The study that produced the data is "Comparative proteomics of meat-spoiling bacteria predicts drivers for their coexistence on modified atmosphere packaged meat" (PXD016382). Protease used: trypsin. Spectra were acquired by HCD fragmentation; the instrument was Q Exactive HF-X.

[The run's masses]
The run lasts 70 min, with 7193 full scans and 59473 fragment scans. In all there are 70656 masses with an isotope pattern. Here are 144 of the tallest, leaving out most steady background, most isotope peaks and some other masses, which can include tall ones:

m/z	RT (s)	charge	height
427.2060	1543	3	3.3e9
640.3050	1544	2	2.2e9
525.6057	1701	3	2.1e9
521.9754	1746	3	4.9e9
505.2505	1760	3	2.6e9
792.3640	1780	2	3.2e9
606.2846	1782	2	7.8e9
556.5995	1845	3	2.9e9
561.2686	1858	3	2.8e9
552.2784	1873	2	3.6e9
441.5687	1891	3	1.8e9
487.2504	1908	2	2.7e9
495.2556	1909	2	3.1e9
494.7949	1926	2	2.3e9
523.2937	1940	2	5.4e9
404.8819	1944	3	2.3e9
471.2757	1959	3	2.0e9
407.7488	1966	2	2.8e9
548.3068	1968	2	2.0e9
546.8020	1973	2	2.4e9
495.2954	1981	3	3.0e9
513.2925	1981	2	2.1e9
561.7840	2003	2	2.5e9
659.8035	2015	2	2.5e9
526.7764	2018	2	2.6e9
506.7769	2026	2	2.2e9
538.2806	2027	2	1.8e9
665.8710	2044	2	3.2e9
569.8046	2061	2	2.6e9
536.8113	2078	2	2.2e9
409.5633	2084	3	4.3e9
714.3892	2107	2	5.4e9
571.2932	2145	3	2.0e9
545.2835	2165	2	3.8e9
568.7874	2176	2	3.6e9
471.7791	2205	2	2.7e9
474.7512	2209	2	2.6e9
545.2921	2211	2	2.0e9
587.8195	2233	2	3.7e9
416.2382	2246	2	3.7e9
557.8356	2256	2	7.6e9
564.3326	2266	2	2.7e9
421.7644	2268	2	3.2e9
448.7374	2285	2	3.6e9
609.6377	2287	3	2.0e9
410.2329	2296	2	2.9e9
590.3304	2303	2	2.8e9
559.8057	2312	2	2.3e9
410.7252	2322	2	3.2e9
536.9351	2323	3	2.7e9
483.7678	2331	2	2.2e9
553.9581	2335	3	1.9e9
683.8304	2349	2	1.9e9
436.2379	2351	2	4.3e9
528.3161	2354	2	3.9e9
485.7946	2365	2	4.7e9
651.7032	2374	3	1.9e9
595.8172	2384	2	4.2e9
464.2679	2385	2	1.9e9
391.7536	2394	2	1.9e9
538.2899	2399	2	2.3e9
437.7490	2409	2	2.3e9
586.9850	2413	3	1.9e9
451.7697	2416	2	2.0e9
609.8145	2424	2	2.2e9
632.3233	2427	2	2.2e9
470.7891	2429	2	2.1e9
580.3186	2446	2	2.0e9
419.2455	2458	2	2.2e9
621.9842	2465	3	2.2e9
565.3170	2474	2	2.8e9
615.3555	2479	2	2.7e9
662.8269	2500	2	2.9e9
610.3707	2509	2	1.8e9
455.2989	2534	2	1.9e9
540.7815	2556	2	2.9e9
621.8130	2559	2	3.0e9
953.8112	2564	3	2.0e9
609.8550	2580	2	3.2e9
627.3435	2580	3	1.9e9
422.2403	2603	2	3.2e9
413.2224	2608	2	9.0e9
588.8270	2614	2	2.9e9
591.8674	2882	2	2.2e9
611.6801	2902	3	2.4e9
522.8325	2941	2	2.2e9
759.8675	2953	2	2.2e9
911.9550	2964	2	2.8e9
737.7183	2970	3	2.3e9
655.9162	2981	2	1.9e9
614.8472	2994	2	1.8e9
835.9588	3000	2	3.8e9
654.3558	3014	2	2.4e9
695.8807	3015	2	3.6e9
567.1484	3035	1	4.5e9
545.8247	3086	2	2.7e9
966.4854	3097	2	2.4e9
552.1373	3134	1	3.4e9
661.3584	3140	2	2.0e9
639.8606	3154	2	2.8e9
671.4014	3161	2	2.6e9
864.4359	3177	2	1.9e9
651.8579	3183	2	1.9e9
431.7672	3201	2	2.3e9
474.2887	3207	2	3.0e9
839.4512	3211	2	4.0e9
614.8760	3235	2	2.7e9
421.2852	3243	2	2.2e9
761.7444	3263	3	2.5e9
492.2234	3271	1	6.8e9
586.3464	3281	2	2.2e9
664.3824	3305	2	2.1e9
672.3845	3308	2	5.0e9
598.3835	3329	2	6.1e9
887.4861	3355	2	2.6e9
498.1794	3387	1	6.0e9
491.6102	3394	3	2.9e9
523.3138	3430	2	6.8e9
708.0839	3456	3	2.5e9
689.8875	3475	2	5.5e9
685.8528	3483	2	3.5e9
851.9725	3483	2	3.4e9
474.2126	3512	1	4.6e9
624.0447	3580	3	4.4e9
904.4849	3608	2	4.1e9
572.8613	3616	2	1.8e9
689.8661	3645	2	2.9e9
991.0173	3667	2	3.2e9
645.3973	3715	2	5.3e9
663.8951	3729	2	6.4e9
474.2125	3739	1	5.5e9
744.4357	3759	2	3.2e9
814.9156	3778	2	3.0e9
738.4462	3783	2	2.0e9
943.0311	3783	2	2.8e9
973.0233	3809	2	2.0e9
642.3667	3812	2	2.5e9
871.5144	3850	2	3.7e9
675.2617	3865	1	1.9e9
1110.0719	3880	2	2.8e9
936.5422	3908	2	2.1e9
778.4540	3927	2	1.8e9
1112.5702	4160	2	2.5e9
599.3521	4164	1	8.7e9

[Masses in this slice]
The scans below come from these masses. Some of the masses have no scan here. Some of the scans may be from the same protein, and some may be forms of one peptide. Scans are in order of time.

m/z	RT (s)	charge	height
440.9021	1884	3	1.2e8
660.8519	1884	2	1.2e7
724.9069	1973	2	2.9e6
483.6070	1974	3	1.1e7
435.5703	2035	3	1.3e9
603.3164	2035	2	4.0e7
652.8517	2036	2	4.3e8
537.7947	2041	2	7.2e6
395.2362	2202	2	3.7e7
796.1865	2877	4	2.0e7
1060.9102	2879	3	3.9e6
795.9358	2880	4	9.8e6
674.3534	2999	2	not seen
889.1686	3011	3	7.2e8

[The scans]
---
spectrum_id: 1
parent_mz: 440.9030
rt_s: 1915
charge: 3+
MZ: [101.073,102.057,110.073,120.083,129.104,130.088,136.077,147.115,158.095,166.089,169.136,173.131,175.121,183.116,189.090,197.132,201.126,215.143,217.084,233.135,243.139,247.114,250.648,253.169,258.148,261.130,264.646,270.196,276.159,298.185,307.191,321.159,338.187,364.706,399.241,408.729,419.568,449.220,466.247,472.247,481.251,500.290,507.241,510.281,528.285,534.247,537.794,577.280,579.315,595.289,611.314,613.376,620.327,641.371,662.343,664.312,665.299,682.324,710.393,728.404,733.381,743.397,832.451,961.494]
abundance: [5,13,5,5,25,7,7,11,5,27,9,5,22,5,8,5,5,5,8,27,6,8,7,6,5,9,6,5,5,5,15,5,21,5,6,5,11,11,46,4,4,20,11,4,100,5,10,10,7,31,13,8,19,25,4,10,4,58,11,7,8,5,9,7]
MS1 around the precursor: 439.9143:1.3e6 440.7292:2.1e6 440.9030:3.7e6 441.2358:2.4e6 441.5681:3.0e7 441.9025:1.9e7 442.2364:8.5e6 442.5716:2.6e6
What each peak is: 147.12: y1 +K, 276.16: y2 +E, 534.25: y4 +EE, 662.34: y5 +K, 733.38: y6 +A, 832.45: y7 +V, 961.49: y8 +E, 481.25: y8^2, 537.79: y9^2 +I, 611.31: y10^2 +M[Oxidation], 247.11: b2 +VM[Oxidation], 129.10: y1-H2O, 130.09: y1-NH3, 258.15: y2-H2O, 472.25: y8-H2O^2, 579.32: y10-CH4SO^2, 183.12: b2-CH4SO, 419.57: precursor-CH4SO^3, 102.06: immonium E
Best hit: VM[Oxidation]IEVAKEEEK
Confidence in the match: 90%
Could also be: none
Protein: Co-chaperonin GroES (groES, A0A2R7ZWK1)
Looks chimeric with: LREEISEQYR/3 at m/z 441.57, with 175.12: y1, 270.20: b2, 338.19: y2, 399.24: b3, 466.25: y3, 528.29: b4, 595.29: y4, 641.37: b5, 682.32: y5, 728.40: b6

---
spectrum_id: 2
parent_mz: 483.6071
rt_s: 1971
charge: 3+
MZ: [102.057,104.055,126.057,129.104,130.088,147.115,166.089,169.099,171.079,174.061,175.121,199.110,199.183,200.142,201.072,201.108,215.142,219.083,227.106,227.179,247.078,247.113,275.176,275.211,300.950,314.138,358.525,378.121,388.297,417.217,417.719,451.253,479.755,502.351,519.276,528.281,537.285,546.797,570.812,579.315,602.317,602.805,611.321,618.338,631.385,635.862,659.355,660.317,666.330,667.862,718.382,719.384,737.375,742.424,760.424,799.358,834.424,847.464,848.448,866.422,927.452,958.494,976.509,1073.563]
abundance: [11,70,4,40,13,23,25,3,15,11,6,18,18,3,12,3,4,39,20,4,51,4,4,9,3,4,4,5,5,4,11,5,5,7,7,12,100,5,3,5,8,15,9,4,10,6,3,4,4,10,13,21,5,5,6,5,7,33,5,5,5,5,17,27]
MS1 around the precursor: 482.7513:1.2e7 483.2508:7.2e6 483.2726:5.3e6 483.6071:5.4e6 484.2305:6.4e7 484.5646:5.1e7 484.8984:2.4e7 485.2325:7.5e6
What each peak is: 147.12: y1 +K, 546.80: y10^2, 611.32: y11^2 +E, 667.86: y12^2 +L, 227.18: b2 +IL, 129.10: y1-H2O, 130.09: y1-NH3, 602.32: y11-H2O^2, 602.81: y11-NH3^2, 635.86: y12-CH4SO^2, 659.36: y12-NH3^2, 199.18: a2, 102.06: immonium E, 104.06: immonium M
Best hit: ILENGTKVEM[Oxidation]AVK isolated at M+1
Confidence in the match: 65%
Could also be: none
Protein: Co-chaperonin GroES (groES, A0A2R7ZWK1), if the peptide is right

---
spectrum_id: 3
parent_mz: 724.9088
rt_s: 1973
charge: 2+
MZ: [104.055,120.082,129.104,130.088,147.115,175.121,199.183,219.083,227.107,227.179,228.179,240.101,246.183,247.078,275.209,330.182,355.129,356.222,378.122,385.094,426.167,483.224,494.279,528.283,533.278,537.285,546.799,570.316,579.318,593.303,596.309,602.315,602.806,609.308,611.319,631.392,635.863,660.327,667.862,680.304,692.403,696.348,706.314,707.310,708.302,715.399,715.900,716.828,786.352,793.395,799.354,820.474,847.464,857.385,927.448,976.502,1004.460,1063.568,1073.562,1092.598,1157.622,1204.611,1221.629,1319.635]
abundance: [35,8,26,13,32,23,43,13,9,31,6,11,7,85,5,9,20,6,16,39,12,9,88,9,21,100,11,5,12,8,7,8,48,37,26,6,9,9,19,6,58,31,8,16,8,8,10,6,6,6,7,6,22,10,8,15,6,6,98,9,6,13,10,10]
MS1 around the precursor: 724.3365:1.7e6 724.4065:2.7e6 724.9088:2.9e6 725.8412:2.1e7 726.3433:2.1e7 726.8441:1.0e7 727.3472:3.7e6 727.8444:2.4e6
What each peak is: 147.12: y1 +K, 246.18: y2 +V, 593.30: y5 +EM[Oxidation]A, 820.47: y7 +KV, 546.80: y10^2 +NGT, 1221.63: y11 +E, 611.32: y11^2, 667.86: y12^2 +L, 227.18: b2 +IL, 356.22: b3 +E, 129.10: y1-H2O, 130.09: y1-NH3, 1204.61: y11-NH3, 579.32: y11-CH4SO^2, 602.32: y11-H2O^2, 602.81: y11-NH3^2, 635.86: y12-CH4SO^2, 199.18: a2, 692.40: precursor-CH4SO^2, 715.40: precursor-H2O^2, 104.06: immonium M, 715.90: precursor-H2O^2 13C
Best hit: ILENGTKVEM[Oxidation]AVK isolated at M+1
Confidence in the match: 99%
Could also be: none
Protein: Co-chaperonin GroES (groES, A0A2R7ZWK1)

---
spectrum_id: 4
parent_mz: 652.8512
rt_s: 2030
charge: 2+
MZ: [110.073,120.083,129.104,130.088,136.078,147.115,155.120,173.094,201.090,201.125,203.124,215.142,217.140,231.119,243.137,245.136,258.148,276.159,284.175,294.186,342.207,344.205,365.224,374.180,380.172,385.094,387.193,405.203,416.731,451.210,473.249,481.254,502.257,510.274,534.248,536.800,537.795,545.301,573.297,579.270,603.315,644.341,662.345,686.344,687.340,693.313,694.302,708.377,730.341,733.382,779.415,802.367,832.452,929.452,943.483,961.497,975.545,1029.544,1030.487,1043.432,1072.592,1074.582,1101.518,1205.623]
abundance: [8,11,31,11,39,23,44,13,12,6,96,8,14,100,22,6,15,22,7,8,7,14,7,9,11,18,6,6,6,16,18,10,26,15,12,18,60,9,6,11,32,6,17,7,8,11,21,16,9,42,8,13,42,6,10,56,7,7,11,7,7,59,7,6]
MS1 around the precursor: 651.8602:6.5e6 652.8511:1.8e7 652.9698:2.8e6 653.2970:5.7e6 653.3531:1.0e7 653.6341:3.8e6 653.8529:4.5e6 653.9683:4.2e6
Relative to scan 1, this peptide measures about 16.00 Da lighter. The peaks in common include scan 1's y2, y4, y5, y6, y7, y8, y8^2 and y9^2. Moved by the same mass, divided by the ion's charge: scan 1's b2 to 231.12, y10^2 to 603.32.
What each peak is: 147.12: y1 +K, 276.16: y2 +E, 405.20: y3 +E, 534.25: y4 +E, 662.35: y5 +K, 733.38: y6 +A, 832.45: y7 +V, 416.73: y7^2, 961.50: y8 +E, 481.25: y8^2, 1074.58: y9 +I, 537.80: y9^2, 1205.62: y10 +M, 603.32: y10^2, 231.12: b2 +VM, 344.21: b3 +I, 473.25: b4 +E, 1029.54: b9, 129.10: y1-H2O, 130.09: y1-NH3, 258.15: y2-H2O, 387.19: y3-H2O, 943.48: y8-H2O, 203.12: a2, 644.34: precursor-NH3^2, 215.14: int. IE-CO, 217.14: int. MI-CO, 243.14: int. IE, 245.14: int. MI, 342.21: int. IEV, 374.18: int. MIE
Best hit: VMIEVAKEEEK
Confidence in the match: 99%
Could also be: none
Protein: Co-chaperonin GroES (groES, A0A2R7ZWK1)

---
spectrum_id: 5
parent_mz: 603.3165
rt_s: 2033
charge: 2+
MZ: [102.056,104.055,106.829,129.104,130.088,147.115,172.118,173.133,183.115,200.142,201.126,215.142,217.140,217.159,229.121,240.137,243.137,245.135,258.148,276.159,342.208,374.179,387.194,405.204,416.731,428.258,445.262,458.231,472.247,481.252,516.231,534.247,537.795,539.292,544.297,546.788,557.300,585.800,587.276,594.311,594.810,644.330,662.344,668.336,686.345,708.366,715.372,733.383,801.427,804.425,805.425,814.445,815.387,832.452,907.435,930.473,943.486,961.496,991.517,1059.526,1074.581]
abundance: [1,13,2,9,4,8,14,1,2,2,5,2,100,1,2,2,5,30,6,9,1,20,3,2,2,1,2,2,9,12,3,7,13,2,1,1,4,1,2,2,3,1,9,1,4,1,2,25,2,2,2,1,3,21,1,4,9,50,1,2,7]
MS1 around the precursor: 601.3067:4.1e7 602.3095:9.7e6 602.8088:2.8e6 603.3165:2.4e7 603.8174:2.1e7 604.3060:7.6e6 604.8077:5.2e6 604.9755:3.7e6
Against scan 4, this peptide measures about 99.07 Da lighter. The two peak together, so the shorter may have broken off the longer in the ion source. Shared peaks include that scan's y5, y6, y7, y7^2, y8, y8^2, y9 and y9^2. Shifted by that mass: that scan's b3 to 245.14 (b2 here), b4 to 374.18 (b3 here), b9 to 930.47 (b8 here).
What each peak is: 147.12: y1 +K, 276.16: y2 +E, 405.20: y3 +E, 534.25: y4 +E, 662.34: y5 +K, 733.38: y6 +A, 832.45: y7 +V, 416.73: y7^2, 961.50: y8 +E, 481.25: y8^2, 1074.58: y9 +I, 537.80: y9^2, 245.14: b2 +MI, 374.18: b3 +E, 801.43: b7, 930.47: b8 +E, 1059.53: b9 +E, 129.10: y1-H2O, 130.09: y1-NH3, 258.15: y2-H2O, 387.19: y3-H2O, 516.23: y4-H2O, 644.33: y5-H2O, 715.37: y6-H2O, 814.45: y7-H2O, 943.49: y8-H2O, 472.25: y8-H2O^2, 217.14: a2, 594.31: precursor-H2O^2, 200.14: int. AK, 201.13: int. EV-CO, 215.14: int. IE-CO, 229.12: int. EV, 243.14: int. IE, 342.21: int. IEV, 428.26: int. EVAK, 458.23: int. AKEE, 102.06: immonium E, 104.06: immonium M, 594.81: precursor-H2O^2 13C
Best hit: MIEVAKEEEK
Confidence in the match: 99%
Could also be: none
Protein: Co-chaperonin GroES (groES, A0A2R7ZWK1)

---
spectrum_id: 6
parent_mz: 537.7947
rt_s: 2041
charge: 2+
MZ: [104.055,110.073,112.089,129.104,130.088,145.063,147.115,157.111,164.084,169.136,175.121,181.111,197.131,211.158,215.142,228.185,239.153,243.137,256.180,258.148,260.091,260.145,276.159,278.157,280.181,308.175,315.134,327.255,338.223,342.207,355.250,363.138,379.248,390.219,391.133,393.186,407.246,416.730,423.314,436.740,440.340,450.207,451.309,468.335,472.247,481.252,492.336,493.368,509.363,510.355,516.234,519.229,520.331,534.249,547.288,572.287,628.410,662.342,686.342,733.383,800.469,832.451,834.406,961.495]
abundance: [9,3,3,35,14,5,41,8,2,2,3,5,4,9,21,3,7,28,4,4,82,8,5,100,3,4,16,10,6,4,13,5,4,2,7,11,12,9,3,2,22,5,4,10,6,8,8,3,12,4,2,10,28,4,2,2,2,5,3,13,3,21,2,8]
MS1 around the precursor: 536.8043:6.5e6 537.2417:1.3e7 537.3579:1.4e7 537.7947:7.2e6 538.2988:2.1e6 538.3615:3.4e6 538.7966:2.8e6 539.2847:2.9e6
Compared with scan 5, the neutral mass is about 131.04 Da lighter. The peaks in common include that scan's y2, y4, y5, y6, y7, y7^2, y8 and y8^2. Shifted by that mass: scan 5's b3 to 243.14 (b2 here).
What each peak is: 147.12: y1 +K, 276.16: y2 +E, 534.25: y4 +EE, 662.34: y5 +K, 733.38: y6 +A, 832.45: y7 +V, 416.73: y7^2, 961.50: y8 +E, 481.25: y8^2, 243.14: b2 +IE, 342.21: b3 +V, 129.10: y1-H2O, 130.09: y1-NH3, 258.15: y2-H2O, 516.23: y4-H2O, 472.25: y8-H2O^2, 215.14: a2
Best hit: IEVAKEEEK
Confidence in the match: 99%
Could also be: none
Protein: Co-chaperonin GroES (groES, A0A2R7ZWK1)

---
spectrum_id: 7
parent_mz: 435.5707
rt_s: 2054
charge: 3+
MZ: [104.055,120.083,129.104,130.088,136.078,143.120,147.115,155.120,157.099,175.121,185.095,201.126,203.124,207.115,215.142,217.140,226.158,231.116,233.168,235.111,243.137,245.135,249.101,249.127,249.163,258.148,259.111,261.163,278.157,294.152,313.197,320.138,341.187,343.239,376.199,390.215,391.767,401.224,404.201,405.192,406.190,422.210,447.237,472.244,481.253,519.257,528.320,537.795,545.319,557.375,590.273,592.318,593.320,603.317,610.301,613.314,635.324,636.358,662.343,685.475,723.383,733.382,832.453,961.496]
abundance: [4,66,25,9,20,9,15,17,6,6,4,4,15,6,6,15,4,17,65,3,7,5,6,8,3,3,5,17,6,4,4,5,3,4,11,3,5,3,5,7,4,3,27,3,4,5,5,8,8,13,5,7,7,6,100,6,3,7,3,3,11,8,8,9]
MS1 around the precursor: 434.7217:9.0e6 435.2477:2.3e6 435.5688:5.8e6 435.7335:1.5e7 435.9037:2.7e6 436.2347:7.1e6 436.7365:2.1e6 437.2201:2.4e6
The same neutral mass as scan 4, in a different charge state and at about the same time. Shared peaks include that scan's y1, y5, y6, y7, y8, y8^2, y9^2 and y10^2.
What each peak is: 147.12: y1 +K, 662.34: y5, 733.38: y6 +A, 832.45: y7 +V, 961.50: y8 +E, 481.25: y8^2, 537.80: y9^2 +I, 603.32: y10^2 +M, 231.12: b2 +VM, 129.10: y1-H2O, 130.09: y1-NH3, 258.15: y2-H2O, 259.11: y4-NH3^2, 472.24: y8-H2O^2, 203.12: a2, 104.06: immonium M
Best hit: VMIEVAKEEEK
Confidence in the match: 99%
Could also be: none
Protein: Co-chaperonin GroES (groES, A0A2R7ZWK1)

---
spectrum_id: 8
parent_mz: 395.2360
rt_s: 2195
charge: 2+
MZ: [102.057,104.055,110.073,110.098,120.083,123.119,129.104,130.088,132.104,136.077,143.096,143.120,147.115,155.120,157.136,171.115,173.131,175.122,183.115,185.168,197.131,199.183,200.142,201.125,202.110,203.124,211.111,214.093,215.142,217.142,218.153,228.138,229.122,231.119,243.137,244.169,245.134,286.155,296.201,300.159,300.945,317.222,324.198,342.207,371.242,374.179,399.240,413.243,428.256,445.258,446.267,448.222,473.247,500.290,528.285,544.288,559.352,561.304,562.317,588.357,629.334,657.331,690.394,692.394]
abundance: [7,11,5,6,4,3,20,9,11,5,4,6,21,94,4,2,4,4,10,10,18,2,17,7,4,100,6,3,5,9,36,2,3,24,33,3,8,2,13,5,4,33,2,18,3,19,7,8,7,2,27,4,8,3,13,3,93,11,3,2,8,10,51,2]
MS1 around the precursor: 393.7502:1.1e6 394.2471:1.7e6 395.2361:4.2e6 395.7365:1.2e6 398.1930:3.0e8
Against scan 4, this peptide measures about 515.23 Da lighter. The peaks in common include scan 4's b2, b4 and y1. Moved by the same mass: that scan's y6 to 218.15 (y2 here), y7 to 317.22 (y3 here), y8 to 446.27 (y4 here), y9 to 559.35 (y5 here), y10 to 690.39 (y6 here).
What each peak is: 147.12: y1 +K, 218.15: y2 +A, 317.22: y3 +V, 446.27: y4 +E, 559.35: y5 +I, 690.39: y6 +M, 231.12: b2 +VM, 473.25: b4 +IE, 129.10: y1-H2O, 130.09: y1-NH3, 200.14: y2-H2O, 201.13: y2-NH3, 428.26: y4-H2O, 203.12: a2, 143.12: int. VA-CO, 171.12: int. VA, 211.11: int. EV-H2O, 215.14: int. IE-CO, 217.14: int. MI-CO, 229.12: int. EV, 243.14: int. IE, 245.13: int. MI, 300.16: int. EVA, 324.20: int. IEV-H2O, 342.21: int. IEV, 374.18: int. MIE, 413.24: int. IEVA, 102.06: immonium E, 104.06: immonium M
Best hit: VMIEVAK
Confidence in the match: 99%
Could also be: none
Protein: Co-chaperonin GroES (groES, A0A2R7ZWK1)

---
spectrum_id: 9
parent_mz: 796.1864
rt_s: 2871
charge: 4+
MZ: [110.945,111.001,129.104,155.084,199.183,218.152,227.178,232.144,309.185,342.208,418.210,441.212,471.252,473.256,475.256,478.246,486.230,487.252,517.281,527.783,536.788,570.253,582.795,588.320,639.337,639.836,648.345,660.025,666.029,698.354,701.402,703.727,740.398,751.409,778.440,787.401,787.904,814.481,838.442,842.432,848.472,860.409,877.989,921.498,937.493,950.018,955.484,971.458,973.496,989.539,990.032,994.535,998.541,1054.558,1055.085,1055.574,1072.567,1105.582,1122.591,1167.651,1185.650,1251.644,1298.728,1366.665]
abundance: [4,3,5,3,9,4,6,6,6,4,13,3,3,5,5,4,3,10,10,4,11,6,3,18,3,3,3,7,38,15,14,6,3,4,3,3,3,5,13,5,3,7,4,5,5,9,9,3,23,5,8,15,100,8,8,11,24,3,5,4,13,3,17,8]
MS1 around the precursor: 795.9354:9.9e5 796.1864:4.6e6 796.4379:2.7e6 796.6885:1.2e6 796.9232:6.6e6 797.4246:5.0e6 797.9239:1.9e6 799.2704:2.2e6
What each peak is: 232.14: y2 +GR, 418.21: y4 +GE, 517.28: y5 +V, 588.32: y6 +A, 701.40: y7 +I, 814.48: y8 +I, 1298.73: y13, 778.44: y15^2 +EK, 877.99: y17^2 +AQ, 921.50: y18^2 +S, 950.02: y19^2 +G, 998.54: y20^2 +P, 666.03: y20^3, 1055.09: y21^2 +L, 703.73: y21^3, 860.41: b8, 973.50: b9 +I, 487.25: b9^2, 1072.57: b10 +V, 536.79: b10^2, 1185.65: b11 +L, 1054.56: b20^2, 989.54: y20-H2O^2, 990.03: y20-NH3^2, 698.35: b6-H2O, 955.48: b9-H2O, 478.25: b9-H2O^2, 527.78: b10-H2O^2, 1167.65: b11-H2O, 740.40: b15-H2O^2, 155.08: int. PG, 199.18: int. II-CO, 227.18: int. II, 441.21: int. PGSAQ
Best hit: EEEKTVSGIVLPGSAQEKPQTGTIIAVGEGR isolated at M+1
Confidence in the match: 99%
Could also be: none
Protein: Co-chaperonin GroES (groES, A0A2R7ZWK1)

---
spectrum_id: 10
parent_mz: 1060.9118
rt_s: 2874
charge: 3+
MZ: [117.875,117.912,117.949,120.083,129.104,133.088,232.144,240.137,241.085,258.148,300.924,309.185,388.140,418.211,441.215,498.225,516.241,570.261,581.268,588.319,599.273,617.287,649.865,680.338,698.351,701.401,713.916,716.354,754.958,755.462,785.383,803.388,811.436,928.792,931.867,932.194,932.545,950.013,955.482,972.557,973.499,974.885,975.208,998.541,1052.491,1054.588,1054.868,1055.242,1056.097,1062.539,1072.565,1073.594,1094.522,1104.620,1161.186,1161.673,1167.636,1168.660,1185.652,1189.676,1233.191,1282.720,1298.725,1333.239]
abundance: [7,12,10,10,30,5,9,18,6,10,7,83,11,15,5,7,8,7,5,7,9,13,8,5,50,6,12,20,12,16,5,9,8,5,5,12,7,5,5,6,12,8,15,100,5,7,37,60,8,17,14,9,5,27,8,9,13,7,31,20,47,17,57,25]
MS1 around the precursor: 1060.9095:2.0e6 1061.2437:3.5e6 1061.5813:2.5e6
What each peak is: 232.14: y2 +GR, 418.21: y4 +GE, 588.32: y6 +AV, 701.40: y7 +I, 972.56: y10 +GTI, 1298.73: y13 +PQT, 649.87: y13^2, 713.92: y14^2 +K, 950.01: y19^2, 998.54: y20^2 +P, 1104.62: y22^2 +VL, 1189.68: y24^2 +GI, 1233.19: y25^2 +S, 1282.72: y26^2 +V, 1333.24: y27^2 +T, 931.87: y28^3 +K, 974.89: y29^3 +E, 388.14: b3 +EEE, 516.24: b4 +K, 617.29: b5 +T, 716.35: b6 +V, 803.39: b7 +S, 973.50: b9 +GI, 1072.57: b10 +V, 1185.65: b11 +L, 241.09: b2-H2O, 498.23: b4-H2O, 599.27: b5-H2O, 698.35: b6-H2O, 785.38: b7-H2O, 955.48: b9-H2O, 1167.64: b11-H2O, 1055.24: precursor-NH3^3, 240.14: int. EK-H2O, 258.15: int. EK, 441.22: int. PGSAQ, 570.26: int. PGSAQE, 932.19: y28^3 13C
Best hit: EEEKTVSGIVLPGSAQEKPQTGTIIAVGEGR
Confidence in the match: 99%
Could also be: none
Protein: Co-chaperonin GroES (groES, A0A2R7ZWK1)

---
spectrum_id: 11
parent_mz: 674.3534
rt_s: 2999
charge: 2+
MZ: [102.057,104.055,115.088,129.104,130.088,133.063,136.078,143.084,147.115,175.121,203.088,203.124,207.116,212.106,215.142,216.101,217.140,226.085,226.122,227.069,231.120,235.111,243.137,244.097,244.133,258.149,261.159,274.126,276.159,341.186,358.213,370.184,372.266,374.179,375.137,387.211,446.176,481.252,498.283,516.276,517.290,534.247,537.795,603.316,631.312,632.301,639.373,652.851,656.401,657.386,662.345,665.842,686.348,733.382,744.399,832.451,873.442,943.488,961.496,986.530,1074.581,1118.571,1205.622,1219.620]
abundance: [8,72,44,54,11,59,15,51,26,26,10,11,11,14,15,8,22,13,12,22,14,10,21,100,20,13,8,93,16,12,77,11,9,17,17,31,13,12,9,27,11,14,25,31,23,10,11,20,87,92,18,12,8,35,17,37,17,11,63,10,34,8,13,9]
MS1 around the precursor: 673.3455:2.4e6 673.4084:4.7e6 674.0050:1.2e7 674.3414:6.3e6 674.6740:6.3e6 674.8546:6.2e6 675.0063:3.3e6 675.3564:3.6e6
Against scan 7, the neutral mass is about 43.00 Da heavier. Shared peaks include that scan's y1, y5, y6, y7, y8, y8^2, y9^2 and y10^2. Shifted by that mass: that scan's b2 to 274.13.
What each peak is: 147.12: y1 +K, 276.16: y2 +E, 534.25: y4 +EE, 662.35: y5 +K, 733.38: y6 +A, 832.45: y7 +V, 961.50: y8 +E, 481.25: y8^2, 1074.58: y9 +I, 537.80: y9^2, 1205.62: y10 +M, 603.32: y10^2, 143.08: b1 +[Carbamyl]-V, 274.13: b2 +M, 387.21: b3 +I, 129.10: y1-H2O, 130.09: y1-NH3, 258.15: y2-H2O, 115.09: a1, 665.84: precursor-NH3^2, 215.14: int. IE-CO, 243.14: int. IE, 374.18: int. MIE, 102.06: immonium E, 104.06: immonium M
Best hit: [Carbamyl]-VMIEVAKEEEK
Confidence in the match: 80%
Could also be: none
Protein: Co-chaperonin GroES (groES, A0A2R7ZWK1), if the peptide is right

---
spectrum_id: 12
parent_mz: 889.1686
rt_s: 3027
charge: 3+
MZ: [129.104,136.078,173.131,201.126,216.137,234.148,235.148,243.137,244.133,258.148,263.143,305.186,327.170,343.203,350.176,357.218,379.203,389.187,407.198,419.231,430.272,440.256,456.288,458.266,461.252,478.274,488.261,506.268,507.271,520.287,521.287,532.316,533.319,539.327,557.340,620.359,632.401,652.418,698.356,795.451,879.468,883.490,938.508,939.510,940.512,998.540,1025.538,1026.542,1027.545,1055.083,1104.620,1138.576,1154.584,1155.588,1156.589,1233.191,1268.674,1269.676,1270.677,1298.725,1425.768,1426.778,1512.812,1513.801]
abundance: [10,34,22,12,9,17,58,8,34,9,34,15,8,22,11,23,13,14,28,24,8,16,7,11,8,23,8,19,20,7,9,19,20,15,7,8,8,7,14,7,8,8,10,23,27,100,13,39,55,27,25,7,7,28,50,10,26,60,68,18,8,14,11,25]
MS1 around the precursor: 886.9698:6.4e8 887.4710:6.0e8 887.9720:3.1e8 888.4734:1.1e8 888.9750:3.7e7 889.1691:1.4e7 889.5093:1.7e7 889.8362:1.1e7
Against scan 10, this peptide measures about 515.23 Da lighter. Shared peaks include scan 10's y13, y20^2, y22^2 and y25^2. Moved by the same mass: that scan's b6 to 201.13 (b2 here), b9 to 458.27 (b5 here), b10 to 557.34 (b6 here).
What each peak is: 1298.73: y13, 998.54: y20^2, 1055.08: y21^2 +L, 1104.62: y22^2 +V, 1233.19: y25^2 +SGI, 201.13: b2 +TV, 458.27: b5 +SGI, 557.34: b6 +V, 478.27: y10-NH3^2, 327.17: b4-H2O, 440.26: b5-H2O, 539.33: b6-H2O, 652.42: b7-H2O, 173.13: a2, 430.27: a5, 883.49: precursor-NH3^3, 244.13: int. VSG, 258.15: int. SGI, 357.22: int. VSGI
Best hit: TVSGIVLPGSAQEKPQTGTIIAVGEGR
Confidence in the match: 60%
Could also be: none
Protein: Co-chaperonin GroES (groES, A0A2R7ZWK1), if the peptide is right

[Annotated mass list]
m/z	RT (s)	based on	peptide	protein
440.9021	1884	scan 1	VM[Oxidation]IEVAKEEEK	groES
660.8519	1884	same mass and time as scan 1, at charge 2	VM[Oxidation]IEVAKEEEK	groES
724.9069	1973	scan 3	ILENGTKVEM[Oxidation]AVK isolated at M+1	groES
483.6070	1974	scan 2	ILENGTKVEM[Oxidation]AVK isolated at M+1 (uncertain)	groES, if the peptide is right
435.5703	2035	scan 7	VMIEVAKEEEK	groES
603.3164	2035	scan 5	MIEVAKEEEK	groES
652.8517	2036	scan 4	VMIEVAKEEEK	groES
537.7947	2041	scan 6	IEVAKEEEK	groES
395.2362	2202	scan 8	VMIEVAK	groES
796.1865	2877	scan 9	EEEKTVSGIVLPGSAQEKPQTGTIIAVGEGR isolated at M+1	groES
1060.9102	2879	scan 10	EEEKTVSGIVLPGSAQEKPQTGTIIAVGEGR	groES
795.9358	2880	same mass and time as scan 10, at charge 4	EEEKTVSGIVLPGSAQEKPQTGTIIAVGEGR	groES
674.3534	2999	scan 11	[Carbamyl]-VMIEVAKEEEK (uncertain)	groES, if the peptide is right
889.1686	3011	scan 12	TVSGIVLPGSAQEKPQTGTIIAVGEGR (uncertain)	groES, if the peptide is right

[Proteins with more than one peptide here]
- Scans 1, 3, 4, 5, 6, 7, 8, 9 and 10: 6 peptides of Co-chaperonin GroES (groES, A0A2R7ZWK1). These scans cover residues 9-59 of its 94 residues. Scans 2, 11 and 12 may belong here too.